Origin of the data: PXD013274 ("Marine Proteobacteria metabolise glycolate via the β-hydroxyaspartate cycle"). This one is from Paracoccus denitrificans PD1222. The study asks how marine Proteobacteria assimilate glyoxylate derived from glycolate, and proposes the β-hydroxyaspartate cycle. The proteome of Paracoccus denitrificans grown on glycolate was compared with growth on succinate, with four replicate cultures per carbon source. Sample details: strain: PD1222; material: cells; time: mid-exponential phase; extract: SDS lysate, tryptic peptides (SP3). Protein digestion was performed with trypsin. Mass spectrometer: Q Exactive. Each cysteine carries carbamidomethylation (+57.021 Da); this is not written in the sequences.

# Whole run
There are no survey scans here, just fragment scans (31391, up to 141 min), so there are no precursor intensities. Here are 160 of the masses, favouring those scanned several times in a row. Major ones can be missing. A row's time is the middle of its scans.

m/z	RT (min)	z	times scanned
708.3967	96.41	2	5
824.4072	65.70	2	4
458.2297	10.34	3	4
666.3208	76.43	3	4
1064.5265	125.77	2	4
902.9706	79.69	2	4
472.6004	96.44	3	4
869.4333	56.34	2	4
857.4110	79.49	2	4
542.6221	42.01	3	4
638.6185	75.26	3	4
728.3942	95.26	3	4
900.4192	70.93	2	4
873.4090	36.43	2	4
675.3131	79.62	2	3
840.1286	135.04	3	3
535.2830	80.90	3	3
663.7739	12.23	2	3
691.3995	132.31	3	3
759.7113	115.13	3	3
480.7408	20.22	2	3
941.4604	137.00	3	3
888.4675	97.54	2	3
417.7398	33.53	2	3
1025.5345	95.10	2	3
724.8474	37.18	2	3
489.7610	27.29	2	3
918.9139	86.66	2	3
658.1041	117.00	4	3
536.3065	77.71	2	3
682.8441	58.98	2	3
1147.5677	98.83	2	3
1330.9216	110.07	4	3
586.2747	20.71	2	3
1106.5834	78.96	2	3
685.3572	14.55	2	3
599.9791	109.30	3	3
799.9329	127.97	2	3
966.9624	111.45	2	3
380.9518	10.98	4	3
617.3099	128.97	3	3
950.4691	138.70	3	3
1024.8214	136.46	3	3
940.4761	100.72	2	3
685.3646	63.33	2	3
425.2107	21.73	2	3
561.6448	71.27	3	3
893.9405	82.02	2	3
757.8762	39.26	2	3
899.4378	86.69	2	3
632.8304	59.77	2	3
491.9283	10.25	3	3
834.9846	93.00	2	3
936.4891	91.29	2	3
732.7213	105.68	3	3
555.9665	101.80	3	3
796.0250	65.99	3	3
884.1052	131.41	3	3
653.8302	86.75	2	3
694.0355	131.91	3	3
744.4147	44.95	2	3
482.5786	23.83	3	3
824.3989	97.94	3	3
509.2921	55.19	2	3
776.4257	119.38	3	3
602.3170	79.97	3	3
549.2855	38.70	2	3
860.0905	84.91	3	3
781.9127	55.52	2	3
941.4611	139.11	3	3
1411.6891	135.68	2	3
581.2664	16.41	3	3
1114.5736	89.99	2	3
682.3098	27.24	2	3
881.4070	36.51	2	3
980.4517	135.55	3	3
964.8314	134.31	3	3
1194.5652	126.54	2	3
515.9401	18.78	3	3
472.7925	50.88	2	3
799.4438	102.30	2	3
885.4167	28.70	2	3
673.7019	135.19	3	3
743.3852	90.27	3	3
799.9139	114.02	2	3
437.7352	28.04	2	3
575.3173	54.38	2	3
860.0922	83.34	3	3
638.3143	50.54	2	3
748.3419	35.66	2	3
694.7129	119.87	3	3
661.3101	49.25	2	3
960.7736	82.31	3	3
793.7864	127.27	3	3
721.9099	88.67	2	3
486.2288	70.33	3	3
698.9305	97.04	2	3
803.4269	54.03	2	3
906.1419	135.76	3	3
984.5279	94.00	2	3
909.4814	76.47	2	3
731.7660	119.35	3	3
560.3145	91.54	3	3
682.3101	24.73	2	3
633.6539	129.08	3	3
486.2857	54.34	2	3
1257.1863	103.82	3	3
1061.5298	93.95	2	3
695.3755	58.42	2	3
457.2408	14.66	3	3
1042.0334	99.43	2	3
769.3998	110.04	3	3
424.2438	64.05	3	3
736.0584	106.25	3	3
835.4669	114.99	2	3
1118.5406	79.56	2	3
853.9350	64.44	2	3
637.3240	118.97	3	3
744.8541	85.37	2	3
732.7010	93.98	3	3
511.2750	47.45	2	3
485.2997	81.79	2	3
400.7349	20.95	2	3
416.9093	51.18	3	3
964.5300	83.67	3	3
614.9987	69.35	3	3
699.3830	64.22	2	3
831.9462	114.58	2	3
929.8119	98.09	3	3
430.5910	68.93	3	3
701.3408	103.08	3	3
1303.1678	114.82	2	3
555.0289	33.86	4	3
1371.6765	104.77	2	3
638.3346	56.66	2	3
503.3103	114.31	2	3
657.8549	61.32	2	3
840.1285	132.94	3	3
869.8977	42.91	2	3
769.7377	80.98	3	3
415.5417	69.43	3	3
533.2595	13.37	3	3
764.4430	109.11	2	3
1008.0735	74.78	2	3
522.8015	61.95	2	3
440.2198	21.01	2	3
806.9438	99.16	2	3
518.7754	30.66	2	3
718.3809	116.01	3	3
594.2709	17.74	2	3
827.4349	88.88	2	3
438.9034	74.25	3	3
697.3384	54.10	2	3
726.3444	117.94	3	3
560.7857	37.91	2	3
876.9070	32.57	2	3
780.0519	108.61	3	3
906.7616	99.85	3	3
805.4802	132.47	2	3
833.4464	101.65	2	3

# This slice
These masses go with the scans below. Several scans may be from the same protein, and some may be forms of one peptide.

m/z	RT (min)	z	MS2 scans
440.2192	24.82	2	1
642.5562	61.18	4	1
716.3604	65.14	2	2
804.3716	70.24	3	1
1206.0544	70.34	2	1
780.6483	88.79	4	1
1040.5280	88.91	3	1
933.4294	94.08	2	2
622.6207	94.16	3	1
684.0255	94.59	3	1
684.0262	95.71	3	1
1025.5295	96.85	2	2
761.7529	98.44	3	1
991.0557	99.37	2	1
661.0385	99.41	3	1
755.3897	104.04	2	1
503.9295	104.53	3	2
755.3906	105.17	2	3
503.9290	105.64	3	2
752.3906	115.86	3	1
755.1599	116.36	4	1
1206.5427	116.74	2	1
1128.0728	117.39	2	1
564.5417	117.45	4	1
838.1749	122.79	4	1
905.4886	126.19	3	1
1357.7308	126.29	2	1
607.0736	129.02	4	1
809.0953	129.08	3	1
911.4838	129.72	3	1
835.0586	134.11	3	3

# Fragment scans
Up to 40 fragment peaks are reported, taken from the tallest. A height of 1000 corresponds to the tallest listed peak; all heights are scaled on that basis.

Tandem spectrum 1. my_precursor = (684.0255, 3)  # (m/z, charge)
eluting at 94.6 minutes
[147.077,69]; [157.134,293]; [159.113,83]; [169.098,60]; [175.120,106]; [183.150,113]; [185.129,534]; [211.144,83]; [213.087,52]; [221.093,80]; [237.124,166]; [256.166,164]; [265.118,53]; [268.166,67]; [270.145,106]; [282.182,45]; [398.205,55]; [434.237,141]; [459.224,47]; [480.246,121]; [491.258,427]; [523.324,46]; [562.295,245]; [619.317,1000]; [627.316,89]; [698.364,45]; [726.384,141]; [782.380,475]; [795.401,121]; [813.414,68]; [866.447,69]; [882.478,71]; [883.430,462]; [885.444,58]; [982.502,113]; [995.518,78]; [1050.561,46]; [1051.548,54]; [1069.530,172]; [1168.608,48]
Likeliest peptide: ALAPLGPDFVSVTYGAGGTTR [0.99]
Source protein: Methylenetetrahydrofolate reductase (Pden_2319, A1B4G6)
Annotated peaks: 157.134 (a2); 169.098 (internal-AP); 175.120 (y1); 183.150 (internal-PL-CO); 185.129 (b2); 211.144 (internal-PL); 213.087 (internal-PD); 221.093 (internal-YG); 237.124 (internal-TY-CO); 256.166 (b3); 265.118 (internal-TY); 268.166 (internal-PLG); 282.182 (internal-LAP); 434.237 (y4); 459.224 (internal-PDFV); 480.246 (internal-PLGPD); 491.258 (y5); 523.324 (b6); 562.295 (y6); 619.317 (y7); 627.316 (internal-PLGPDF); 782.380 (y8); 882.478 (b9); 883.430 (y9); 982.502 (y10); 1050.561 (b11-H2O); 1069.530 (y11); 1168.608 (y12)

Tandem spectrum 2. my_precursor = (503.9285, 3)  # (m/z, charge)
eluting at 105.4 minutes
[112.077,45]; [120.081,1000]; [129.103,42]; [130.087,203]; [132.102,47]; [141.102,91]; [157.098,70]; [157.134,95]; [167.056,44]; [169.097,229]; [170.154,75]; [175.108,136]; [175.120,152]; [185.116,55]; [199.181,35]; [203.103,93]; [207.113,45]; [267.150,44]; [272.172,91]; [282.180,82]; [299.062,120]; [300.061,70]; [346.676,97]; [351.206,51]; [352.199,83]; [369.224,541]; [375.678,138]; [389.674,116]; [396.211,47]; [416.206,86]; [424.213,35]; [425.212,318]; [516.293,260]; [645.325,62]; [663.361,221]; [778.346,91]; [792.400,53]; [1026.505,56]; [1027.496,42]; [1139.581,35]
Likeliest peptide: TTPAISFEFFPPR [0.99]
Source protein: Methylenetetrahydrofolate reductase (Pden_2319, A1B4G6)
Annotated peaks: 120.081 (F immonium); 141.102 (internal-PA-CO); 169.097 (internal-PA); 175.108 (a2); 175.120 (y1); 185.116 (y3(2+)); 203.103 (b2); 272.172 (y2); 282.180 (internal-PAI); 352.199 (y3-NH3); 369.224 (y3); 516.293 (y4); 645.325 (internal-PAISFE); 663.361 (y5); 792.400 (y6); 1026.505 (y8); 1139.581 (y9)

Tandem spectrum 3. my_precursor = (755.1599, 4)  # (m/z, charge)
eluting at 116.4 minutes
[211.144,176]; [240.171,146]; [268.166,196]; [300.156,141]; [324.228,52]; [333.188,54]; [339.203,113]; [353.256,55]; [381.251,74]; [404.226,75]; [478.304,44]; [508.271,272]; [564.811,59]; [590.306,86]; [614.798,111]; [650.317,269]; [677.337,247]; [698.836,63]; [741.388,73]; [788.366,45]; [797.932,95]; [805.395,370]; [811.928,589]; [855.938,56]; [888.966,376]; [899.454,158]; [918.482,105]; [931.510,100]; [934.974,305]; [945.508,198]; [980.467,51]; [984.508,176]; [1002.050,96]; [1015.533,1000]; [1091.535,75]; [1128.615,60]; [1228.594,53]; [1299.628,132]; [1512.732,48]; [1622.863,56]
Likeliest peptide: FRDSCLAAGIHAPIIPGILPIQSWAGTR [0.99]
Source protein: Methylenetetrahydrofolate reductase (Pden_2319, A1B4G6)
Annotated peaks: 211.144 (internal-PI); 268.166 (internal-IPG); 324.228 (internal-PII); 333.188 (y3); 339.203 (internal-PIQ); 381.251 (internal-IIPG); 404.226 (y4); 478.304 (internal-PIIPG); 508.271 (y9(2+)); 564.811 (y10(2+)); 590.306 (y5); 614.798 (b11(2+)); 650.317 (b12(2+)); 677.337 (y6); 788.366 (y7-NH3); 805.395 (y7); 811.928 (b15(2+)); 888.966 (b17(2+)); 918.482 (y8); 945.508 (b18(2+)); 1002.050 (b19(2+)); 1015.533 (y9); 1091.535 (b10); 1128.615 (y10); 1228.594 (b11); 1299.628 (b12); 1622.863 (b15)

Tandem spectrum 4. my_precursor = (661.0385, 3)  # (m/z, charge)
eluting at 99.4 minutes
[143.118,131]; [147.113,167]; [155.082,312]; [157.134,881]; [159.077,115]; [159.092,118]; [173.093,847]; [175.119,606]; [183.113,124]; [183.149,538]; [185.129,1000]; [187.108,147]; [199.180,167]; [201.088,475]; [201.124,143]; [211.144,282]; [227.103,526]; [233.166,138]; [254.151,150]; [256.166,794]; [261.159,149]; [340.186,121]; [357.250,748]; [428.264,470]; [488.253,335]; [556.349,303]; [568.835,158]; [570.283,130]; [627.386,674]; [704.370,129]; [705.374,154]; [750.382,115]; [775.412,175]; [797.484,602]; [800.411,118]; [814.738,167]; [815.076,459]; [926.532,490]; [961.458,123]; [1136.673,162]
Likeliest peptide: ALAISYPEPIEGIAAQPLK [0.99]
Source protein: Uncharacterized protein UPF0065 (Pden_3075, A1B6L2)
Annotated peaks: 147.113 (y1); 157.134 (a2); 183.113 (internal-IS-H2O); 183.149 (internal-PI-CO); 185.129 (b2); 201.124 (internal-IS); 211.144 (internal-PI); 227.103 (internal-PE); 256.166 (b3); 340.186 (internal-EPI); 357.250 (y3); 556.349 (y5); 568.835 (y11(2+)); 627.386 (y6); 797.484 (y8); 926.532 (y9); 1136.673 (y11)

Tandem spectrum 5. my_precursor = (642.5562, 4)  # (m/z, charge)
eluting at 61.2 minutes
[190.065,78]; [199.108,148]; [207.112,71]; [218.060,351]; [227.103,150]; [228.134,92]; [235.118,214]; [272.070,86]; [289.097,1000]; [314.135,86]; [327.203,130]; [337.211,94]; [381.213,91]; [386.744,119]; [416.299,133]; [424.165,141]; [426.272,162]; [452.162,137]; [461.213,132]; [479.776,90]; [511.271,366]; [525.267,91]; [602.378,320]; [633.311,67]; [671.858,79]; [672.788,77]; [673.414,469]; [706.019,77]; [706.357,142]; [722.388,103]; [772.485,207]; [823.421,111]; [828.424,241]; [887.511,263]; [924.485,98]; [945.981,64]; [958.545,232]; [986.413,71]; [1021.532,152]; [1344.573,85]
Likeliest peptide: CGAYPEPHPESPDTAADVAWLKR [0.99]
Source protein: Methylenetetrahydrofolate reductase (Pden_2319, A1B4G6)
Annotated peaks: 190.065 (a2); 199.108 (internal-PE-CO); 218.060 (b2); 227.103 (internal-PE); 235.118 (internal-PH); 289.097 (b3); 314.135 (internal-PES); 337.211 (y5(2+)); 386.744 (y6(2+)); 416.299 (y3); 424.165 (a4); 452.162 (b4); 461.213 (internal-PEPH); 479.776 (y8(2+)); 602.378 (y4); 671.858 (y12(2+)); 673.414 (y5); 706.019 (y19(3+)); 706.357 (y19(3+)+i); 772.485 (y6); 828.424 (y15(2+)); 887.511 (y7); 958.545 (y8)

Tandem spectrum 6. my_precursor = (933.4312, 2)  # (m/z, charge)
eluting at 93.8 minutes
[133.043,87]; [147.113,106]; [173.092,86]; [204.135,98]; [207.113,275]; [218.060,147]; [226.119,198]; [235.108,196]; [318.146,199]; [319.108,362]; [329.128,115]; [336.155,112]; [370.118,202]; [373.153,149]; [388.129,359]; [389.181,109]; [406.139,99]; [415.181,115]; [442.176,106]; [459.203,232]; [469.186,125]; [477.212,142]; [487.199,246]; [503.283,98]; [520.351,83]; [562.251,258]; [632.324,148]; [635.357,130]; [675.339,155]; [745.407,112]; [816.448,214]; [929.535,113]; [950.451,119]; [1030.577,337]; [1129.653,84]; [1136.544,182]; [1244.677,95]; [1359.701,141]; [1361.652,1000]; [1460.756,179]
Likeliest peptide: CGTSVPQWAEDAFAAAGK [0.99]
Source protein: Methylenetetrahydrofolate reductase (Pden_2319, A1B4G6)
Annotated peaks: 133.043 (a1); 147.113 (y1); 204.135 (y2); 218.060 (b2); 226.119 (internal-PQ); 319.108 (b3); 388.129 (b4-H2O); 406.139 (b4); 487.199 (b5-H2O); 635.357 (y7); 1136.544 (y11); 1361.652 (y13)
Probably mixed in: SFTATDDVTLAIEEGAVK (2+), giving 235.108 (b2); 336.155 (b3); 503.283 (y5); 632.324 (y6); 745.407 (y7); 816.448 (y8); 929.535 (y9); 1030.577 (y10); 1129.653 (y11); 1244.677 (y12); 1359.701 (y13); 1460.756 (y14)

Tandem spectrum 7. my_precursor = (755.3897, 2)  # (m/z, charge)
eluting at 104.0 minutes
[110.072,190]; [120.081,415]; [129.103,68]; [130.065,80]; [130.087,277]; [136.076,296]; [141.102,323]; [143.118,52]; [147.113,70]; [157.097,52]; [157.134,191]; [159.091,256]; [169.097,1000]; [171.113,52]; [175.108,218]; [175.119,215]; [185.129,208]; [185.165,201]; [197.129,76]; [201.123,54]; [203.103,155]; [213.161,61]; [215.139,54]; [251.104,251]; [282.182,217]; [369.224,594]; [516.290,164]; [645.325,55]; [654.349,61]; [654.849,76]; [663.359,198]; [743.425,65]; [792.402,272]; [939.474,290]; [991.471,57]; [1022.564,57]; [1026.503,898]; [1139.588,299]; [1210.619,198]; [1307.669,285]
Same neutral mass as scan 2, at another charge. Shared peaks include scan 2's b2, y1, y3, y4, y5, y6, y8 and y9.
Likeliest peptide: TTPAISFEFFPPR [0.99]
Source protein: Methylenetetrahydrofolate reductase (Pden_2319, A1B4G6)
Annotated peaks: 120.081 (F immonium); 141.102 (internal-PA-CO); 157.134 (internal-AI-CO); 169.097 (internal-PA); 175.108 (a2); 175.119 (y1); 185.129 (internal-AI); 201.123 (internal-IS); 203.103 (b2); 282.182 (internal-PAI); 369.224 (y3); 516.290 (y4); 645.325 (y11-H2O(2+)); 654.349 (y11(2+)); 654.849 (y11(2+)+i); 663.359 (y5); 792.402 (y6); 939.474 (y7); 1026.503 (y8); 1139.588 (y9); 1210.619 (y10); 1307.669 (y11)

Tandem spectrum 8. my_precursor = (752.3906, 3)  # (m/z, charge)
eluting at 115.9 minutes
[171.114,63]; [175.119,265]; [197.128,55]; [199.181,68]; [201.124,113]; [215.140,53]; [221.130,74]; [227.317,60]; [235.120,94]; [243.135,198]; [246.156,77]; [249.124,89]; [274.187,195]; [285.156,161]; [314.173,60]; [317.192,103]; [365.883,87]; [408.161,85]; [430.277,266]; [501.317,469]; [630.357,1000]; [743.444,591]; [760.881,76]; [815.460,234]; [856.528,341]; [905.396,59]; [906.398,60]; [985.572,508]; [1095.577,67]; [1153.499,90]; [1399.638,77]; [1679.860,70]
Likeliest peptide: FTPHPDGFANSVELIEAIAAR [0.99]
Source protein: Methylenetetrahydrofolate reductase (Pden_2319, A1B4G6)
Annotated peaks: 175.119 (y1); 215.140 (internal-EL-CO); 221.130 (a2); 235.120 (internal-PH); 243.135 (internal-EL); 246.156 (y2); 249.124 (b2); 314.173 (internal-IEA); 317.192 (y3); 430.277 (y4); 501.317 (y5); 630.357 (y6); 743.444 (y7); 856.528 (y8); 985.572 (y9); 1153.499 (b11-H2O); 1399.638 (b13)

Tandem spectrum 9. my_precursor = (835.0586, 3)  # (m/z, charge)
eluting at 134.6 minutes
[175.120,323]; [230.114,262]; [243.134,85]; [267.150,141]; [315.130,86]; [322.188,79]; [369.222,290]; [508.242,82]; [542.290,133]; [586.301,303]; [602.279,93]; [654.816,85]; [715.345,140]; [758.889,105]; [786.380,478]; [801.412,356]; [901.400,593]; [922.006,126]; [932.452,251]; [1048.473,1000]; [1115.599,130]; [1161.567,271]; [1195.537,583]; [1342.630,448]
Likeliest peptide: KVDAGATSAMTQFFFDAETYFR [0.99]
Source protein: Methylenetetrahydrofolate reductase (Pden_2319, A1B4G6)
Annotated peaks: 175.120 (y1); 230.114 (internal-TQ); 243.134 (y3(2+)); 315.130 (internal-DAGA); 322.188 (y2); 508.242 (b11-H2O(2+)); 542.290 (b6); 586.301 (y4); 654.816 (b13(2+)); 715.345 (y5); 786.380 (y6); 801.412 (b9); 901.400 (y7); 932.452 (b10); 1048.473 (y8); 1161.567 (b12); 1195.537 (y9); 1342.630 (y10)

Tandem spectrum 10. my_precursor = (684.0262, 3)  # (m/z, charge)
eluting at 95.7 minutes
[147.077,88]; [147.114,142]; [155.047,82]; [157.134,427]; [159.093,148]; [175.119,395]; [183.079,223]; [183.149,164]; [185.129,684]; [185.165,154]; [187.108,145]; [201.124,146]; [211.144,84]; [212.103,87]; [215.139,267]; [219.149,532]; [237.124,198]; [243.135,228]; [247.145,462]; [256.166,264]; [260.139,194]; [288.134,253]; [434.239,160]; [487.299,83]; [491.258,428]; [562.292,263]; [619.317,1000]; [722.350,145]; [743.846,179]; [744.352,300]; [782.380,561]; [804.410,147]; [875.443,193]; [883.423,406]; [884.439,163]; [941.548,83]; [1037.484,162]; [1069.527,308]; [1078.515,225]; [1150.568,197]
Same precursor as scan 1. The peaks in common include scan 1's y1, y4, y5, y6, y7, y8, y9 and y11.
Likeliest peptide: ALAPLGPDFVSVTYGAGGTTR [0.99]
Source protein: Methylenetetrahydrofolate reductase (Pden_2319, A1B4G6)
Annotated peaks: 157.134 (a2); 175.119 (y1); 183.149 (internal-PL-CO); 185.129 (b2); 187.108 (internal-VS); 201.124 (internal-VT); 211.144 (internal-PL); 219.149 (internal-FV-CO); 237.124 (y5-H2O(2+)); 247.145 (internal-FV); 256.166 (b3); 434.239 (y4); 491.258 (y5); 562.292 (y6); 619.317 (y7); 782.380 (y8); 883.423 (y9); 1069.527 (y11)

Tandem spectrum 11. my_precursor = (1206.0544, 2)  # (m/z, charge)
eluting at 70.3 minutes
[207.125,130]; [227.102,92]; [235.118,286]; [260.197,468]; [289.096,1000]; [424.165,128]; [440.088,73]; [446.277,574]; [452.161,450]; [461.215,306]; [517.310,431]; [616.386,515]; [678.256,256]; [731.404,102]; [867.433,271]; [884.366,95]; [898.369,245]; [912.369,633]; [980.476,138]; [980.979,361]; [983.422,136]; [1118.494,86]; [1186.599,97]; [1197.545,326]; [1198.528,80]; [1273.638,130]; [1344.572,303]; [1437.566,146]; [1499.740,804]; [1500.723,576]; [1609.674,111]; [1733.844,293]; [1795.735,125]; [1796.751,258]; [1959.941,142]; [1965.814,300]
Relative to scan 5, the neutral mass is about 156.10 Da lighter. Shared peaks include scan 5's b3 and b4. Moved by the same mass: scan 5's y3 to 260.197 (y2 here), y4 to 446.277 (y3 here), y5 to 517.310 (y4 here), y6 to 616.386 (y5 here), y7 to 731.404 (y6 here).
Likeliest peptide: CGAYPEPHPESPDTAADVAWLK [0.99]
Source protein: Methylenetetrahydrofolate reductase (Pden_2319, A1B4G6)
Annotated peaks: 207.125 (internal-PH-CO); 227.102 (internal-PE); 235.118 (internal-PH); 260.197 (y2); 289.096 (b3); 424.165 (a4); 446.277 (y3); 452.161 (b4); 461.215 (internal-PEPH); 517.310 (y4); 616.386 (y5); 678.256 (b6); 731.404 (y6); 867.433 (y16(2+)); 898.369 (b17(2+)); 912.369 (b8); 980.476 (y18(2+)); 983.422 (b19(2+)); 1186.599 (y11); 1197.545 (precursor-NH3(2+)); 1273.638 (y12); 1437.566 (b13); 1499.740 (y14); 1609.674 (b15); 1733.844 (y16); 1795.735 (b17); 1796.751 (b17+i); 1959.941 (y18); 1965.814 (b19)

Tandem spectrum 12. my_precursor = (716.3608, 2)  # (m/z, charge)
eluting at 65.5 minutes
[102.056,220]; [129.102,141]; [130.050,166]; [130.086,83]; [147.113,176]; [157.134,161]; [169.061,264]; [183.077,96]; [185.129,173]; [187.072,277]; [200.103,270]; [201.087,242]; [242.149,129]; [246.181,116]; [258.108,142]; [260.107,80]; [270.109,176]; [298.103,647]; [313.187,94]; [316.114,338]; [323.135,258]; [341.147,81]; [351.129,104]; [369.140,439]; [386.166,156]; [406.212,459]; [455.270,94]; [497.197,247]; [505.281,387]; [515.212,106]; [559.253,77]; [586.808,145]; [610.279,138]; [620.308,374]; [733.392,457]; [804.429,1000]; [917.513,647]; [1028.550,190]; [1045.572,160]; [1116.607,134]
Likeliest peptide: EGEAQLALDVCVK [0.99]
Source protein: Methylenetetrahydrofolate reductase (Pden_2319, A1B4G6)
Annotated peaks: 102.056 (a1); 129.102 (y1-H2O); 130.086 (y1-NH3); 147.113 (y1); 157.134 (internal-LA-CO); 169.061 (b2-H2O); 183.077 (internal-EA-H2O); 185.129 (internal-LA); 187.072 (b2); 200.103 (internal-AQ); 201.087 (internal-EA); 242.149 (internal-QL); 246.181 (y2); 258.108 (internal-GEA); 260.107 (internal-VC); 298.103 (b3-H2O); 313.187 (internal-AQL); 316.114 (b3); 369.140 (b4-H2O); 386.166 (internal-GEAQ); 406.212 (y3); 497.197 (b5-H2O); 505.281 (y4); 515.212 (b5); 610.279 (b6-H2O); 620.308 (y5); 733.392 (y6); 804.429 (y7); 917.513 (y8); 1028.550 (y9-NH3); 1045.572 (y9); 1116.607 (y10)

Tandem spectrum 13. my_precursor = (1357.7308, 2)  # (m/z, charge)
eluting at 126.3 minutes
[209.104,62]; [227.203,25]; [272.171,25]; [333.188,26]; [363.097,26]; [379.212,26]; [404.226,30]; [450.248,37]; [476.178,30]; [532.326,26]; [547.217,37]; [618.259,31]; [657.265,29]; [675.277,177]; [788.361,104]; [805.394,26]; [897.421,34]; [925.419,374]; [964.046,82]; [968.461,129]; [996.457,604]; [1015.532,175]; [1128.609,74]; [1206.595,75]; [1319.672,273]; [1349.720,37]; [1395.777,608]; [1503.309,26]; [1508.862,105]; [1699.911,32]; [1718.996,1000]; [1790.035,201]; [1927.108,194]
Compared with scan 3, the neutral mass is about 303.16 Da lighter. Shared peaks include scan 3's y3, y4, y7, y9 and y10. Shifted by that mass: that scan's b10 to 788.361 (b8 here), b11 to 925.419 (b9 here), b12 to 996.457 (b10 here), b15 to 1319.672 (b13 here).
Likeliest peptide: DSCLAAGIHAPIIPGILPIQSWAGTR [0.99]
Source protein: Methylenetetrahydrofolate reductase (Pden_2319, A1B4G6)
Annotated peaks: 209.104 (internal-HA); 333.188 (y3); 363.097 (b3); 379.212 (internal-AGIH); 404.226 (y4); 476.178 (b4); 547.217 (b5); 618.259 (b6); 657.265 (b7-H2O); 675.277 (b7); 788.361 (b8); 805.394 (y7); 897.421 (a9); 925.419 (b9); 964.046 (y18(2+)); 968.461 (a10); 996.457 (b10); 1015.532 (y9); 1128.609 (y10); 1206.595 (b12); 1319.672 (b13); 1395.777 (y13); 1508.862 (y14); 1699.911 (b17); 1718.996 (y16); 1790.035 (y17); 1927.108 (y18)

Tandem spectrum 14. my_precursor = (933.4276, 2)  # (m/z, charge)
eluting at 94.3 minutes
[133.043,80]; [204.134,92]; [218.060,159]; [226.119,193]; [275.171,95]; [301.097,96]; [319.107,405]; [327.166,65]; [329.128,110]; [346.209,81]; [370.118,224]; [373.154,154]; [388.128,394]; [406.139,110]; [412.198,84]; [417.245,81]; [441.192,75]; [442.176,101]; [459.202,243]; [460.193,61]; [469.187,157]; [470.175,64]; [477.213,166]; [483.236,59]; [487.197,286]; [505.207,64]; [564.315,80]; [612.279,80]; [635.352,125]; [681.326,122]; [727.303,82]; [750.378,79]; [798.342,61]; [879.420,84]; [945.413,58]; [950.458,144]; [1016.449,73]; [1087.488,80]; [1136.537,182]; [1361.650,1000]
The same precursor as scan 6. The peaks in common include scan 6's b2, b3, b4, y2, y7, y11 and y13.
Likeliest peptide: CGTSVPQWAEDAFAAAGK [0.99]
Source protein: Methylenetetrahydrofolate reductase (Pden_2319, A1B4G6)
Annotated peaks: 133.043 (a1); 204.134 (y2); 218.060 (b2); 226.119 (internal-PQ); 275.171 (y3); 301.097 (b3-H2O); 319.107 (b3); 346.209 (y4); 388.128 (b4-H2O); 406.139 (b4); 412.198 (internal-PQW); 417.245 (y5); 477.213 (a5); 483.236 (internal-PQWA); 487.197 (b5-H2O); 505.207 (b5); 564.315 (y6); 612.279 (internal-PQWAE); 635.352 (y7); 681.326 (y13(2+)); 727.303 (internal-PQWAED); 750.378 (y8); 879.420 (y9); 950.458 (y10); 1136.537 (y11); 1361.650 (y13)

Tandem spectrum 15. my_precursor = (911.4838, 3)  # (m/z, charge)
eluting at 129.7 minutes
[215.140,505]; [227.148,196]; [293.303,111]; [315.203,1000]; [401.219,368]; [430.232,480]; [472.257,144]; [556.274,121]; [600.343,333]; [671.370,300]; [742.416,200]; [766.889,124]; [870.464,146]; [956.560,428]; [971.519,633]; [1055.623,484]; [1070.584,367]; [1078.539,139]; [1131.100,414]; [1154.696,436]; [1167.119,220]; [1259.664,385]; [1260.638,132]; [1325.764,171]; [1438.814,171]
Likeliest peptide: TIWAGGSAGGADHILAALVTQAAGIDPAK [0.90]
Source protein: Uncharacterized protein UPF0065 (Pden_3075, A1B6L2)
Annotated peaks: 215.140 (b2); 315.203 (y3); 401.219 (b3); 430.232 (y4); 472.257 (b4); 600.343 (y6); 671.370 (y7); 742.416 (y8); 870.464 (y9); 971.519 (y10); 1070.584 (y11); 1131.100 (y25(2+)); 1259.664 (y27(2+)); 1325.764 (y14); 1438.814 (y15)

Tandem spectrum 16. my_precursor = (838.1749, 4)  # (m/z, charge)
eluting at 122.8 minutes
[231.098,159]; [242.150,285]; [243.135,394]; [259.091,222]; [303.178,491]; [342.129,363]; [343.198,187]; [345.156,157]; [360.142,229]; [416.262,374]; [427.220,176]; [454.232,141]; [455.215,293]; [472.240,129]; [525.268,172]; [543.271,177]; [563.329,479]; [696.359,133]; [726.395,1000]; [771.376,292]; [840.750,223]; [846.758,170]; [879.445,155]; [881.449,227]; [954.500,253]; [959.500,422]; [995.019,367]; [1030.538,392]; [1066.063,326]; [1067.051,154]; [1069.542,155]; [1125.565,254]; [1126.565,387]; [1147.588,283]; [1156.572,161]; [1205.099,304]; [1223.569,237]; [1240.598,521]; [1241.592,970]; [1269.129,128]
Likeliest peptide: EETLQIVQDYAAAGVHEIVALRGDAPQGQDR [0.90]
Source protein: Methylenetetrahydrofolate reductase (Pden_2319, A1B4G6)
Annotated peaks: 231.098 (a2); 259.091 (b2); 342.129 (b3-H2O); 343.198 (internal-TLQ); 360.142 (b3); 455.215 (b4-H2O); 472.240 (internal-ETLQ); 696.359 (b6-H2O); 771.376 (y7); 879.445 (y25(3+)); 881.449 (y16(2+)); 959.500 (y18(2+)); 995.019 (y19(2+)); 1030.538 (y20(2+)); 1066.063 (y21(2+)); 1069.542 (b20(2+)); 1147.588 (y22(2+)); 1205.099 (y23(2+)); 1269.129 (y24(2+))

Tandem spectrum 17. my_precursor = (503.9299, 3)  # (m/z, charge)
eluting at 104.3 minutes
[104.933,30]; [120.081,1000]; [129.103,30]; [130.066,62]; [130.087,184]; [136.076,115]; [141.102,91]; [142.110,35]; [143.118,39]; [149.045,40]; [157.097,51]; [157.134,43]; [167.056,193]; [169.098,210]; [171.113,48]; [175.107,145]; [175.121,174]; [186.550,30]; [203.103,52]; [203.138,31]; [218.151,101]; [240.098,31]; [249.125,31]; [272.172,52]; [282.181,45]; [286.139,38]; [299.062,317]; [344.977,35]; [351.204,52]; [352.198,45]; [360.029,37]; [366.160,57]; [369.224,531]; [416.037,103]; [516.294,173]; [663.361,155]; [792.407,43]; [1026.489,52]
The same neutral mass as scan 7, in a different charge state and at about the same time. The peaks in common include scan 7's b2, y1, y3, y4, y5 and y6.
Likeliest peptide: TTPAISFEFFPPR [0.99]
Source protein: Methylenetetrahydrofolate reductase (Pden_2319, A1B4G6)
Annotated peaks: 120.081 (F immonium); 141.102 (internal-PA-CO); 169.098 (internal-PA); 175.107 (a2); 175.121 (y1); 203.103 (b2); 272.172 (y2); 282.181 (internal-PAI); 352.198 (y3-NH3); 369.224 (y3); 516.294 (y4); 663.361 (y5); 792.407 (y6)

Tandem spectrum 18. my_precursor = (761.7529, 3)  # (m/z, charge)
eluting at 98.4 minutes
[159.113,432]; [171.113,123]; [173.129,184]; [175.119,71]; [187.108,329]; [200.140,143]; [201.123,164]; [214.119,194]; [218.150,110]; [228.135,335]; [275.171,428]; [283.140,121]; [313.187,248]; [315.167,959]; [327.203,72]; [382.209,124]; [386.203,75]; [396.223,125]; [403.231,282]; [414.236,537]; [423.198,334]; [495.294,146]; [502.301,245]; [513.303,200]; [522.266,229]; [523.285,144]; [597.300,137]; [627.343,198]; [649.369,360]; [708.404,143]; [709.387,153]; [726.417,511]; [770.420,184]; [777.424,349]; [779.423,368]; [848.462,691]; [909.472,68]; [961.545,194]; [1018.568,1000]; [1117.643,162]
Likeliest peptide: SVQVVNVPGAGGTVGLAQFVQGAK [0.99]
Source protein: Uncharacterized protein UPF0065 (Pden_3075, A1B6L2)
Annotated peaks: 159.113 (a2); 171.113 (internal-GL); 187.108 (b2); 200.140 (y2-H2O); 201.123 (y2-NH3); 214.119 (internal-VN); 218.150 (y2); 228.135 (internal-VQ); 275.171 (y3); 283.140 (internal-PGAG); 313.187 (internal-VVN); 315.167 (b3); 327.203 (internal-VQV); 386.203 (y4-NH3); 396.223 (b4-H2O); 403.231 (y4); 414.236 (b4); 495.294 (b5-H2O); 502.301 (y5); 513.303 (b5); 627.343 (b6); 649.369 (y6); 708.404 (b7-H2O); 709.387 (b7-NH3); 726.417 (b7); 770.420 (y17-H2O(2+)); 777.424 (y7); 779.423 (y17(2+)); 848.462 (y8); 961.545 (y9); 1018.568 (y10); 1117.643 (y11)

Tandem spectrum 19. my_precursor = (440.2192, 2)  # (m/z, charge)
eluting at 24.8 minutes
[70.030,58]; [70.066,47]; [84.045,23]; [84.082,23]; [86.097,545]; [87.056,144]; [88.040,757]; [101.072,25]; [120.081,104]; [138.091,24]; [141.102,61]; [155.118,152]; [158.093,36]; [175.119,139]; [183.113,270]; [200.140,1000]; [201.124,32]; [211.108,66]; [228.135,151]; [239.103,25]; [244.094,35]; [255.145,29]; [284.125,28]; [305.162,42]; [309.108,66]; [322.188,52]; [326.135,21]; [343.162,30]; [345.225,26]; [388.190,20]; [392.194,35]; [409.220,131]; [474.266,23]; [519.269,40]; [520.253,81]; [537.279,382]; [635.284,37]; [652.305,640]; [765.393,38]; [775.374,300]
Likeliest peptide: NLDQSFR [0.99]
Source protein: Methylenetetrahydrofolate reductase (Pden_2319, A1B4G6)
Annotated peaks: 84.045 (Q-NH3 immonium); 86.097 (L/I immonium); 87.056 (a1); 88.040 (D immonium); 101.072 (Q immonium); 120.081 (F immonium); 158.093 (y1-NH3); 175.119 (y1); 200.140 (a2); 211.108 (b2-NH3); 228.135 (b2); 244.094 (internal-DQ); 305.162 (y2-NH3); 322.188 (y2); 326.135 (b3-NH3); 343.162 (b3); 392.194 (y3-NH3); 409.220 (y3); 519.269 (y4-H2O); 520.253 (y4-NH3); 537.279 (y4); 635.284 (y5-NH3); 652.305 (y5); 765.393 (y6)

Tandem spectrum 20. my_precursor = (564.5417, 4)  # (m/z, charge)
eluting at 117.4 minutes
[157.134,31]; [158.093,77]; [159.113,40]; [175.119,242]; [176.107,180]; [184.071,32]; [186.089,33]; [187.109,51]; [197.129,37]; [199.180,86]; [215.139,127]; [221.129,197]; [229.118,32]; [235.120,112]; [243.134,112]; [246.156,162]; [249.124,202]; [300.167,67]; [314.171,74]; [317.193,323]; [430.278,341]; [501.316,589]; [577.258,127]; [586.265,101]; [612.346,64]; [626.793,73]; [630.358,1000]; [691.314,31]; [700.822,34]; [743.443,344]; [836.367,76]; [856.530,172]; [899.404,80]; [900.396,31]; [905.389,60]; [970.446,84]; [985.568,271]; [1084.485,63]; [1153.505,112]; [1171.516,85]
The same neutral mass as scan 8, in a different charge state, but 2 min later. Recurring here: scan 8's y2, y3, y4, y5, y6, y7, y8 and y9.
Likeliest peptide: FTPHPDGFANSVELIEAIAAR [0.99]
Source protein: Methylenetetrahydrofolate reductase (Pden_2319, A1B4G6)
Annotated peaks: 158.093 (y1-NH3); 159.113 (internal-SV-CO); 175.119 (y1); 186.089 (internal-AN); 187.109 (internal-SV); 215.139 (internal-EL-CO); 221.129 (a2); 229.118 (internal-VE); 235.120 (internal-PH); 243.134 (internal-EL); 246.156 (y2); 249.124 (b2); 300.167 (y3-NH3); 314.171 (internal-IEA); 317.193 (y3); 430.278 (y4); 501.316 (y5); 577.258 (b11-H2O(2+)); 586.265 (b11(2+)); 612.346 (y6-H2O); 626.793 (b12-H2O(2+)); 630.358 (y6); 691.314 (b13-H2O(2+)); 743.443 (y7); 856.530 (y8); 899.404 (b8); 970.446 (b9); 985.568 (y9); 1084.485 (b10); 1153.505 (b11-H2O); 1171.516 (b11)

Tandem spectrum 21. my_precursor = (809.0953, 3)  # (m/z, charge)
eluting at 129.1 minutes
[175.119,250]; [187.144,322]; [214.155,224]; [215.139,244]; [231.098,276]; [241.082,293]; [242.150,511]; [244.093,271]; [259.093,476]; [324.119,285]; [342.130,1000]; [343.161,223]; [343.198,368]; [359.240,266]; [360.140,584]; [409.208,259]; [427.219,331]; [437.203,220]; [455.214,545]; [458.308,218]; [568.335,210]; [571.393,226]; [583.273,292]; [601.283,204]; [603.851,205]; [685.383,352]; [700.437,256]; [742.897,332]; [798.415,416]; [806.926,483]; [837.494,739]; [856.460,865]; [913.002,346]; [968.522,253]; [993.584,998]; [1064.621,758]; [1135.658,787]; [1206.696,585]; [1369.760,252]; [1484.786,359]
Relative to scan 16, this peptide measures about 924.41 Da lighter. Recurring here: scan 16's b2 and b3. Moved by the same mass, divided by the ion's charge: that scan's y20(2+) to 568.335 (y11(2+) here), y21(2+) to 603.851 (y12(2+) here), y22(2+) to 685.383 (y13(2+) here), y23(2+) to 742.897 (y14(2+) here), y24(2+) to 806.926 (y15(2+) here).
Likeliest peptide: EETLQIVQDYAAAGVHEIVALR [0.99]
Source protein: Methylenetetrahydrofolate reductase (Pden_2319, A1B4G6)
Annotated peaks: 175.119 (y1); 187.144 (internal-TL-CO); 214.155 (internal-LQ-CO); 215.139 (internal-TL); 231.098 (a2); 241.082 (b2-H2O); 242.150 (internal-LQ); 244.093 (internal-QD); 259.093 (b2); 342.130 (b3-H2O); 343.161 (internal-VQD); 343.198 (internal-TLQ); 359.240 (y3); 360.140 (b3); 455.214 (b4-H2O); 458.308 (y4); 568.335 (y11(2+)); 571.393 (y5); 583.273 (b5-H2O); 601.283 (b5); 603.851 (y12(2+)); 685.383 (y13(2+)); 700.437 (y6); 742.897 (y14(2+)); 798.415 (y15-NH3(2+)); 806.926 (y15(2+)); 837.494 (y7); 856.460 (y16(2+)); 913.002 (y17(2+)); 968.522 (y18-NH3(2+)); 993.584 (y9); 1064.621 (y10); 1135.658 (y11); 1206.696 (y12); 1369.760 (y13); 1484.786 (y14)

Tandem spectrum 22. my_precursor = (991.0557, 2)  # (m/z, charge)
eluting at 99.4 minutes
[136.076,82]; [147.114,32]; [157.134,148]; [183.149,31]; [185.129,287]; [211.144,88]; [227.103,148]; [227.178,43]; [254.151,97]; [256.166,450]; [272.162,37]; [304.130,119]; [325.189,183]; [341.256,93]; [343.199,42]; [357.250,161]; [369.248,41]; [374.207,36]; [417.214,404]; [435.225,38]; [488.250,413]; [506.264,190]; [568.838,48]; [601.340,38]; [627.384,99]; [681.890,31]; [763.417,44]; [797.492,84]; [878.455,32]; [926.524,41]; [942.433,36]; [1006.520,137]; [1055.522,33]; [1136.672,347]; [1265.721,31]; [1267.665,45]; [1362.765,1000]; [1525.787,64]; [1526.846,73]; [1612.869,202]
The same neutral mass as scan 4, at another charge and at about the same time. Recurring here: scan 4's b3, y1, y3, y6, y8, y9, y11 and y11(2+).
Likeliest peptide: ALAISYPEPIEGIAAQPLK [0.99]
Source protein: Uncharacterized protein UPF0065 (Pden_3075, A1B6L2)
Annotated peaks: 136.076 (Y immonium); 147.114 (y1); 157.134 (a2); 183.149 (internal-PI-CO); 185.129 (b2); 211.144 (internal-PI); 227.103 (internal-PE); 254.151 (internal-AIS-H2O); 256.166 (b3); 272.162 (internal-AIS); 341.256 (a4); 357.250 (y3); 369.248 (b4); 435.225 (internal-AISY); 568.838 (y11(2+)); 601.340 (b6-H2O); 627.384 (y6); 681.890 (y13(2+)); 763.417 (y14(2+)); 797.492 (y8); 926.524 (y9); 1136.672 (y11); 1265.721 (y12); 1362.765 (y13); 1612.869 (y15)

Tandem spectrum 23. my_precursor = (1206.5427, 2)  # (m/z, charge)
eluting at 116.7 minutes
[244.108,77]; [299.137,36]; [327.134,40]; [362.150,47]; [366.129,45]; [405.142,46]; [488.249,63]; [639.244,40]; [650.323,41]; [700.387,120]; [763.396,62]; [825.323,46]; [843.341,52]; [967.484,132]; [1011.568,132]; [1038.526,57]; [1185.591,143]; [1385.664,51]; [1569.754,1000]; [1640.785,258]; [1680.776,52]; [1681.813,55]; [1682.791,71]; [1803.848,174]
Likeliest peptide: GWSDYYAPSAEFAGFLTSETGR [0.90]
Source protein: Uncharacterized protein UPF0065 (Pden_3075, A1B6L2)
Annotated peaks: 244.108 (b2); 299.137 (internal-YY-CO); 327.134 (internal-YY); 366.129 (internal-SDY); 650.323 (y6); 763.396 (y7); 825.323 (b7-H2O); 843.341 (b7); 967.484 (y9); 1038.526 (y10); 1185.591 (y11); 1385.664 (y13); 1569.754 (y15); 1640.785 (y16); 1803.848 (y17)

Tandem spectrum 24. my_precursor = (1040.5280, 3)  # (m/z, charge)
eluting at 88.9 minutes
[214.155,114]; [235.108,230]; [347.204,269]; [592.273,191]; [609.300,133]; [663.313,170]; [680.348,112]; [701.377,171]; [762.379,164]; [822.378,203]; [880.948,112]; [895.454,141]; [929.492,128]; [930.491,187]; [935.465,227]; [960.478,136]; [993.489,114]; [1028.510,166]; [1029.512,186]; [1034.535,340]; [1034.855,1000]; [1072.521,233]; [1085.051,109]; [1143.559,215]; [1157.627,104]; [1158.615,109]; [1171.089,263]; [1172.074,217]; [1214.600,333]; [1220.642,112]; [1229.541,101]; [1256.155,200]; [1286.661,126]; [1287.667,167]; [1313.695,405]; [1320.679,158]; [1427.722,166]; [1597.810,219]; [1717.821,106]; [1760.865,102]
Likeliest peptide: QLTHEAVTALASHYGLNVAAHLTCVDATR [0.99]
Source protein: Methylenetetrahydrofolate reductase (Pden_2319, A1B4G6)
Annotated peaks: 214.155 (a2); 347.204 (y3); 592.273 (b5-NH3); 609.300 (b5); 663.313 (b6-NH3); 680.348 (b6); 762.379 (b7-NH3); 822.378 (y7); 880.948 (y16(2+)); 895.454 (b17-NH3(2+)); 935.465 (y8); 1028.510 (y19(2+)); 1034.535 (precursor-H2O(3+)); 1034.855 (precursor-NH3(3+)); 1072.521 (y9); 1085.051 (y20(2+)); 1143.559 (y10); 1171.089 (y22(2+)); 1214.600 (y11); 1220.642 (y23(2+)); 1256.155 (y24(2+)); 1320.679 (y25(2+)); 1427.722 (y13); 1597.810 (y15); 1760.865 (y16)

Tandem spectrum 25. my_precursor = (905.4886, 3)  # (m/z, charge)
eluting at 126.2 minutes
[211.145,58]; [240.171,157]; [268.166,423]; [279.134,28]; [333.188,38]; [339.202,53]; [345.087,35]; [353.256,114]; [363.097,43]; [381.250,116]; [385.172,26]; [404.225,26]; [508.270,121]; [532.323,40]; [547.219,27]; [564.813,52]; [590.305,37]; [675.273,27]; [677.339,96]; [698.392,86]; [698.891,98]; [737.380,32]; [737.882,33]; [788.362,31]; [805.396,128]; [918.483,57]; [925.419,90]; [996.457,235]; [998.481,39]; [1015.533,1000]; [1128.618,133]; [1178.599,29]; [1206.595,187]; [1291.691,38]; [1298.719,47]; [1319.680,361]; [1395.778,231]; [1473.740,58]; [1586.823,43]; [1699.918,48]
Same neutral mass as scan 13, in a different charge state and at about the same time. Recurring here: scan 13's b13, b17, y3, y4, y7, y9, y10 and y13.
Likeliest peptide: DSCLAAGIHAPIIPGILPIQSWAGTR [0.99]
Source protein: Methylenetetrahydrofolate reductase (Pden_2319, A1B4G6)
Annotated peaks: 211.145 (internal-PI); 268.166 (internal-IPG); 333.188 (y3); 339.202 (internal-PIQ); 345.087 (b3-H2O); 363.097 (b3); 381.250 (internal-IIPG); 404.225 (y4); 508.270 (y9(2+)); 547.219 (b5); 564.813 (y10(2+)); 590.305 (y5); 675.273 (b7); 677.339 (y6); 698.392 (y13(2+)); 698.891 (y13(2+)+i); 737.380 (b15(2+)); 737.882 (b15(2+)+i); 788.362 (b8); 805.396 (y7); 918.483 (y8); 925.419 (b9); 996.457 (b10); 1015.533 (y9); 1128.618 (y10); 1178.599 (a12); 1206.595 (b12); 1291.691 (y25-NH3(2+)); 1298.719 (y12); 1319.680 (b13); 1395.778 (y13); 1473.740 (b15); 1699.918 (b17)

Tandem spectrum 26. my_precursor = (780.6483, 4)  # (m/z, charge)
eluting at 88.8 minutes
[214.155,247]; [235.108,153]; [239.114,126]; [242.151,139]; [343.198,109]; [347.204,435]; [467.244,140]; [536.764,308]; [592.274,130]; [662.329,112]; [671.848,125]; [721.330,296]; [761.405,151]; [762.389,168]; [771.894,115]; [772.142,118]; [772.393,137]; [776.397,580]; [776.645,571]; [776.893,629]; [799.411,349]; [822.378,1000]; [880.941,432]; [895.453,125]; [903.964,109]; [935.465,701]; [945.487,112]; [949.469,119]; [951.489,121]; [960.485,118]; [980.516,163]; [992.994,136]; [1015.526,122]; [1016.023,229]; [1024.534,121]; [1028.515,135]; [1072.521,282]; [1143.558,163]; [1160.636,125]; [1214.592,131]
The same neutral mass as scan 24, in a different charge state and at about the same time. The peaks in common include scan 24's y3, y7, y8, y9, y10, y11, y16(2+) and y19(2+).
Likeliest peptide: QLTHEAVTALASHYGLNVAAHLTCVDATR [0.99]
Source protein: Methylenetetrahydrofolate reductase (Pden_2319, A1B4G6)
Annotated peaks: 214.155 (a2); 239.114 (internal-TH); 242.151 (b2); 343.198 (b3); 347.204 (y3); 467.244 (b9-H2O(2+)); 536.764 (y9(2+)); 592.274 (b5-NH3); 662.329 (y18(3+)); 671.848 (b13-NH3(2+)); 721.330 (y6); 776.397 (precursor-NH3(4+)); 776.645 (precursor-NH3(4+)+i); 776.893 (precursor-NH3(4+)+2i); 799.411 (y15(2+)); 822.378 (y7); 880.941 (y16(2+)); 895.453 (b17-NH3(2+)); 903.964 (b17(2+)); 935.465 (y8); 949.469 (y17(2+)); 951.489 (b9); 992.994 (y18(2+)); 1015.526 (b20-H2O(2+)); 1016.023 (b20-NH3(2+)); 1024.534 (b20(2+)); 1028.515 (y19(2+)); 1072.521 (y9); 1143.558 (y10); 1214.592 (y11)

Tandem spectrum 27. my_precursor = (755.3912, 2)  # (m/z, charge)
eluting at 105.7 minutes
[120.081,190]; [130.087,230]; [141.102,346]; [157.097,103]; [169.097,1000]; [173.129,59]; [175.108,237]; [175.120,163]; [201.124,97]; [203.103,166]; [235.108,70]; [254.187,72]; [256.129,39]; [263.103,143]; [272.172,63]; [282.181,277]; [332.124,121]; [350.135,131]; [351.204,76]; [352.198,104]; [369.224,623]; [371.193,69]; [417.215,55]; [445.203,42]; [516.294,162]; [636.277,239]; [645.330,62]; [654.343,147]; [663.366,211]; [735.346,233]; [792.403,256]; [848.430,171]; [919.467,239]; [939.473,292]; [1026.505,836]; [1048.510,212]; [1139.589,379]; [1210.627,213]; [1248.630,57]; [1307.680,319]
Same neutral mass as scan 17, in a different charge state. The peaks in common include that scan's b2, y1, y2, y3, y4, y5 and y6.
Likeliest peptide: TTPAISFEFFPPR [0.99]
Source protein: Methylenetetrahydrofolate reductase (Pden_2319, A1B4G6)
Annotated peaks: 120.081 (F immonium); 141.102 (internal-PA-CO); 169.097 (internal-PA); 173.129 (internal-IS-CO); 175.108 (a2); 175.120 (y1); 201.124 (internal-IS); 203.103 (b2); 235.108 (internal-SF); 272.172 (y2); 282.181 (internal-PAI); 352.198 (y3-NH3); 369.224 (y3); 371.193 (b4); 516.294 (y4); 654.343 (y11(2+)); 663.366 (y5); 792.403 (y6); 939.473 (y7); 1026.505 (y8); 1139.589 (y9); 1210.627 (y10); 1307.680 (y11)
Probably mixed in: FDSLEALVSQMDR (2+), giving 263.103 (b2); 350.135 (b3); 636.277 (y5); 735.346 (y6); 848.430 (y7); 919.467 (y8); 1048.510 (y9); 1248.630 (y11)

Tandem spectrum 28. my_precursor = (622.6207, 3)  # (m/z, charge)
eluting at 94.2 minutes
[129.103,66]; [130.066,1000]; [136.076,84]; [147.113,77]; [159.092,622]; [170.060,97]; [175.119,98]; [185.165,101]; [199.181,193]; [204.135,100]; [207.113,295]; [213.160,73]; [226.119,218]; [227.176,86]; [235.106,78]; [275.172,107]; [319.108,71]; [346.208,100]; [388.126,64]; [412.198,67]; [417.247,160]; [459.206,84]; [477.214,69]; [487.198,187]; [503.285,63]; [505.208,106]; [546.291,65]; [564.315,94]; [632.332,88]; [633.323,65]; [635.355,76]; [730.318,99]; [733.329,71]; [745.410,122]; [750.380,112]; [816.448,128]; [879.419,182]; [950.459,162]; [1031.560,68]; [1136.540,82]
The same neutral mass as scan 14, in a different charge state and at about the same time. Shared peaks include scan 14's y4, y5, y6, y7, y8, y9, y10 and y11.
Likeliest peptide: CGTSVPQWAEDAFAAAGK [0.99]
Source protein: Methylenetetrahydrofolate reductase (Pden_2319, A1B4G6)
Annotated peaks: 129.103 (y1-H2O); 147.113 (y1); 159.092 (W immonium); 204.135 (y2); 226.119 (internal-PQ); 275.172 (y3); 319.108 (b3); 346.208 (y4); 388.126 (b4-H2O); 412.198 (internal-PQW); 417.247 (y5); 477.214 (a5); 487.198 (b5-H2O); 505.208 (b5); 564.315 (y6); 635.355 (y7); 730.318 (b7); 750.380 (y8); 879.419 (y9); 950.459 (y10); 1136.540 (y11)

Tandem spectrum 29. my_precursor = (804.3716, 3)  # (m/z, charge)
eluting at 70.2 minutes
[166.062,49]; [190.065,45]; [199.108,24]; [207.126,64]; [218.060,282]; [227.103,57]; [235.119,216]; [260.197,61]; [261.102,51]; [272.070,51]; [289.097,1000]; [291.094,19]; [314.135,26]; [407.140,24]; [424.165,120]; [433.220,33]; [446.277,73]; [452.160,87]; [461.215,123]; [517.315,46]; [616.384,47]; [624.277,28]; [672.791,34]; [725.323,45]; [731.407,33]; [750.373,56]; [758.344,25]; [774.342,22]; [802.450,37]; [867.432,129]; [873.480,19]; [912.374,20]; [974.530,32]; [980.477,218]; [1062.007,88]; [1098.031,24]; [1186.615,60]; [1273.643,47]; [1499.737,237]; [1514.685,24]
Same neutral mass as scan 11, in a different charge state and at about the same time. Shared peaks include that scan's y4, y5, y6, y11, y12, y14, y16(2+) and y18(2+).
Likeliest peptide: CGAYPEPHPESPDTAADVAWLK [0.99]
Source protein: Methylenetetrahydrofolate reductase (Pden_2319, A1B4G6)
Annotated peaks: 190.065 (a2); 199.108 (internal-PE-CO); 207.126 (internal-PH-CO); 218.060 (b2); 227.103 (internal-PE); 235.119 (internal-PH); 260.197 (y2); 261.102 (a3); 289.097 (b3); 314.135 (internal-PES); 424.165 (a4); 446.277 (y3); 452.160 (b4); 461.215 (internal-PEPH); 517.315 (y4); 616.384 (y5); 731.407 (y6); 750.373 (y14(2+)); 802.450 (y7); 867.432 (y16(2+)); 873.480 (y8); 912.374 (b8); 974.530 (y9); 980.477 (y18(2+)); 1062.007 (y19(2+)); 1186.615 (y11); 1273.643 (y12); 1499.737 (y14)

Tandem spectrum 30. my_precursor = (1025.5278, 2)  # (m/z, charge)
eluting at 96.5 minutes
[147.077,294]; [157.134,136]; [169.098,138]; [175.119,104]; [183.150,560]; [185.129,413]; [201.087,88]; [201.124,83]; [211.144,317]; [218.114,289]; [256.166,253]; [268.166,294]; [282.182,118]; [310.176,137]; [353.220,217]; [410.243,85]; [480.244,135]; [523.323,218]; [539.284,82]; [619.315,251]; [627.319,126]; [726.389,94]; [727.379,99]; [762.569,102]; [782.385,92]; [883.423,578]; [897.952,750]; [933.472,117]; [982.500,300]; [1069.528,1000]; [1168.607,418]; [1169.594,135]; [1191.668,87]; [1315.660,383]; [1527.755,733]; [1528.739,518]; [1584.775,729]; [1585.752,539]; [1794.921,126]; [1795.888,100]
Same neutral mass as scan 1, at another charge, but 2 min later. The peaks in common include scan 1's b6, y1, y7, y8, y9, y10, y11 and y12.
Likeliest peptide: ALAPLGPDFVSVTYGAGGTTR [0.90]
Source protein: Methylenetetrahydrofolate reductase (Pden_2319, A1B4G6)
Annotated peaks: 157.134 (a2); 169.098 (internal-AP); 175.119 (y1); 183.150 (internal-PL-CO); 185.129 (b2); 201.124 (internal-VT); 211.144 (internal-PL); 256.166 (b3); 268.166 (internal-PLG); 282.182 (internal-LAP); 353.220 (b4); 480.244 (internal-PLGPD); 523.323 (b6); 619.315 (y7); 627.319 (internal-PLGPDF); 782.385 (y8); 883.423 (y9); 897.952 (y18(2+)); 933.472 (y19(2+)); 982.500 (y10); 1069.528 (y11); 1168.607 (y12); 1315.660 (y13); 1527.755 (y15); 1584.775 (y16); 1794.921 (y18)

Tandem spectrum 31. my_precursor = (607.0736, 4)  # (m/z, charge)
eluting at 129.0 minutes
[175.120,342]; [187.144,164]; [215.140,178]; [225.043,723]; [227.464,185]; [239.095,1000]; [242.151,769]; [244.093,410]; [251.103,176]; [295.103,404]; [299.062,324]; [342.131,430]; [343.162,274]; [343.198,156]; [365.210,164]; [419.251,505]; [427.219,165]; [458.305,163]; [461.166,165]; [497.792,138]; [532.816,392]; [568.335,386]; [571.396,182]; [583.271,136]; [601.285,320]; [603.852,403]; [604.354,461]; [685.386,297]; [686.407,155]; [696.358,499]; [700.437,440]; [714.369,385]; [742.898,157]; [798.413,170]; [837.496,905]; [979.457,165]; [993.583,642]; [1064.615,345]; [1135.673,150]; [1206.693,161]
Same neutral mass as scan 21, at another charge and at about the same time. Shared peaks include that scan's y7, y9, y10, y11(2+), y12, y12(2+), y13(2+) and y14(2+).
Likeliest peptide: EETLQIVQDYAAAGVHEIVALR [0.99]
Source protein: Methylenetetrahydrofolate reductase (Pden_2319, A1B4G6)
Annotated peaks: 175.120 (y1); 187.144 (internal-TL-CO); 215.140 (internal-TL); 242.151 (internal-LQ); 244.093 (internal-QD); 342.131 (b3-H2O); 343.162 (internal-VQD); 343.198 (internal-TLQ); 419.251 (y7(2+)); 458.305 (y4); 532.816 (y10(2+)); 568.335 (y11(2+)); 571.396 (y5); 583.271 (b5-H2O); 601.285 (b5); 603.852 (y12(2+)); 604.354 (y12(2+)+i); 685.386 (y13(2+)); 696.358 (b6-H2O); 700.437 (y6); 714.369 (b6); 742.898 (y14(2+)); 798.413 (y15-NH3(2+)); 837.496 (y7); 993.583 (y9); 1064.615 (y10); 1206.693 (y12)

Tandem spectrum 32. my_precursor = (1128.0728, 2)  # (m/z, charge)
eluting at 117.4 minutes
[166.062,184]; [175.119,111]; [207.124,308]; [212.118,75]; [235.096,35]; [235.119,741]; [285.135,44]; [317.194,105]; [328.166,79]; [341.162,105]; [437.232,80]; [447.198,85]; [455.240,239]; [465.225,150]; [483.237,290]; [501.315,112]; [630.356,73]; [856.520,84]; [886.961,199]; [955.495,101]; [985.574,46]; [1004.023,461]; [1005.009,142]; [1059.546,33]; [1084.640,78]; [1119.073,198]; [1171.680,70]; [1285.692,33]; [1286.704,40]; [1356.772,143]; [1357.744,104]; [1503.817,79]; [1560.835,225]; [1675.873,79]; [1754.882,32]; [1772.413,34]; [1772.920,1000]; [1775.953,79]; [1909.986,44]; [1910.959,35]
Same neutral mass as scan 20, at another charge and at about the same time. Recurring here: that scan's y1, y3, y5, y6, y8 and y9.
Likeliest peptide: FTPHPDGFANSVELIEAIAAR [0.99]
Source protein: Methylenetetrahydrofolate reductase (Pden_2319, A1B4G6)
Annotated peaks: 175.119 (y1); 207.124 (internal-PH-CO); 235.119 (internal-PH); 317.194 (y3); 328.166 (b3-H2O); 447.198 (internal-PHPD); 455.240 (a4); 465.225 (b4-H2O); 483.237 (b4); 501.315 (y5); 630.356 (y6); 856.520 (y8); 886.961 (y17(2+)); 955.495 (y18(2+)); 985.574 (y9); 1004.023 (y19(2+)); 1084.640 (y10); 1119.073 (precursor-H2O(2+)); 1171.680 (y11); 1356.772 (y13); 1503.817 (y14); 1560.835 (y15); 1675.873 (y16); 1772.920 (y17); 1909.986 (y18)

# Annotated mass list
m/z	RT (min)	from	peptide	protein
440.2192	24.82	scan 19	NLDQSFR	Methylenetetrahydrofolate reductase (A1B4G6)
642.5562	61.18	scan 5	CGAYPEPHPESPDTAADVAWLKR	Methylenetetrahydrofolate reductase (A1B4G6)
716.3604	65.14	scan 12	EGEAQLALDVCVK	Methylenetetrahydrofolate reductase (A1B4G6)
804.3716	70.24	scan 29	CGAYPEPHPESPDTAADVAWLK	Methylenetetrahydrofolate reductase (A1B4G6)
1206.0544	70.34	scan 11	CGAYPEPHPESPDTAADVAWLK	Methylenetetrahydrofolate reductase (A1B4G6)
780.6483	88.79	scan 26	QLTHEAVTALASHYGLNVAAHLTCVDATR	Methylenetetrahydrofolate reductase (A1B4G6)
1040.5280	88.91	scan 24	QLTHEAVTALASHYGLNVAAHLTCVDATR	Methylenetetrahydrofolate reductase (A1B4G6)
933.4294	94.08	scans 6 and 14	CGTSVPQWAEDAFAAAGK	Methylenetetrahydrofolate reductase (A1B4G6)
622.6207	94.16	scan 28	CGTSVPQWAEDAFAAAGK	Methylenetetrahydrofolate reductase (A1B4G6)
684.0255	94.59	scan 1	ALAPLGPDFVSVTYGAGGTTR	Methylenetetrahydrofolate reductase (A1B4G6)
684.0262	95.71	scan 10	ALAPLGPDFVSVTYGAGGTTR	Methylenetetrahydrofolate reductase (A1B4G6)
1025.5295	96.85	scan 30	ALAPLGPDFVSVTYGAGGTTR	Methylenetetrahydrofolate reductase (A1B4G6)
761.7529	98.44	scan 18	SVQVVNVPGAGGTVGLAQFVQGAK	Uncharacterized protein UPF0065 (A1B6L2)
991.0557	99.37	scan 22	ALAISYPEPIEGIAAQPLK	Uncharacterized protein UPF0065 (A1B6L2)
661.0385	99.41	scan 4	ALAISYPEPIEGIAAQPLK	Uncharacterized protein UPF0065 (A1B6L2)
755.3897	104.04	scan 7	TTPAISFEFFPPR	Methylenetetrahydrofolate reductase (A1B4G6)
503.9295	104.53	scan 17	TTPAISFEFFPPR	Methylenetetrahydrofolate reductase (A1B4G6)
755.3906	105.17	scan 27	TTPAISFEFFPPR	Methylenetetrahydrofolate reductase (A1B4G6)
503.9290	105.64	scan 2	TTPAISFEFFPPR	Methylenetetrahydrofolate reductase (A1B4G6)
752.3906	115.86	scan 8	FTPHPDGFANSVELIEAIAAR	Methylenetetrahydrofolate reductase (A1B4G6)
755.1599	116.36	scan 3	FRDSCLAAGIHAPIIPGILPIQSWAGTR	Methylenetetrahydrofolate reductase (A1B4G6)
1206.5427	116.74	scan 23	GWSDYYAPSAEFAGFLTSETGR	Uncharacterized protein UPF0065 (A1B6L2)
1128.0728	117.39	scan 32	FTPHPDGFANSVELIEAIAAR	Methylenetetrahydrofolate reductase (A1B4G6)
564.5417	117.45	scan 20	FTPHPDGFANSVELIEAIAAR	Methylenetetrahydrofolate reductase (A1B4G6)
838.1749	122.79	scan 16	EETLQIVQDYAAAGVHEIVALRGDAPQGQDR	Methylenetetrahydrofolate reductase (A1B4G6)
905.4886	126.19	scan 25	DSCLAAGIHAPIIPGILPIQSWAGTR	Methylenetetrahydrofolate reductase (A1B4G6)
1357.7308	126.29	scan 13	DSCLAAGIHAPIIPGILPIQSWAGTR	Methylenetetrahydrofolate reductase (A1B4G6)
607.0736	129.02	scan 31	EETLQIVQDYAAAGVHEIVALR	Methylenetetrahydrofolate reductase (A1B4G6)
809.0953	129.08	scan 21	EETLQIVQDYAAAGVHEIVALR	Methylenetetrahydrofolate reductase (A1B4G6)
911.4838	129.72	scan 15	TIWAGGSAGGADHILAALVTQAAGIDPAK	Uncharacterized protein UPF0065 (A1B6L2)
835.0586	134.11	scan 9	KVDAGATSAMTQFFFDAETYFR	Methylenetetrahydrofolate reductase (A1B4G6)

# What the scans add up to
- Scans 1, 2, 3, 5, 6, 7, 8, 9, 10, 11, 12, 13, 14, 16, 17, 19, 20, 21, 24, 25, 26, 27, 28, 29, 30, 31 and 32: 14 peptides of Methylenetetrahydrofolate reductase (Pden_2319, A1B4G6). These scans cover residues 2-21, 28-129, 136-208 and 214-244 of its 287 residues.
- Scans 4, 15, 18, 22 and 23: 4 peptides of Uncharacterized protein UPF0065 (Pden_3075, A1B6L2). These scans cover residues 63-86, 153-181, 223-241 and 290-311 of its 323 residues.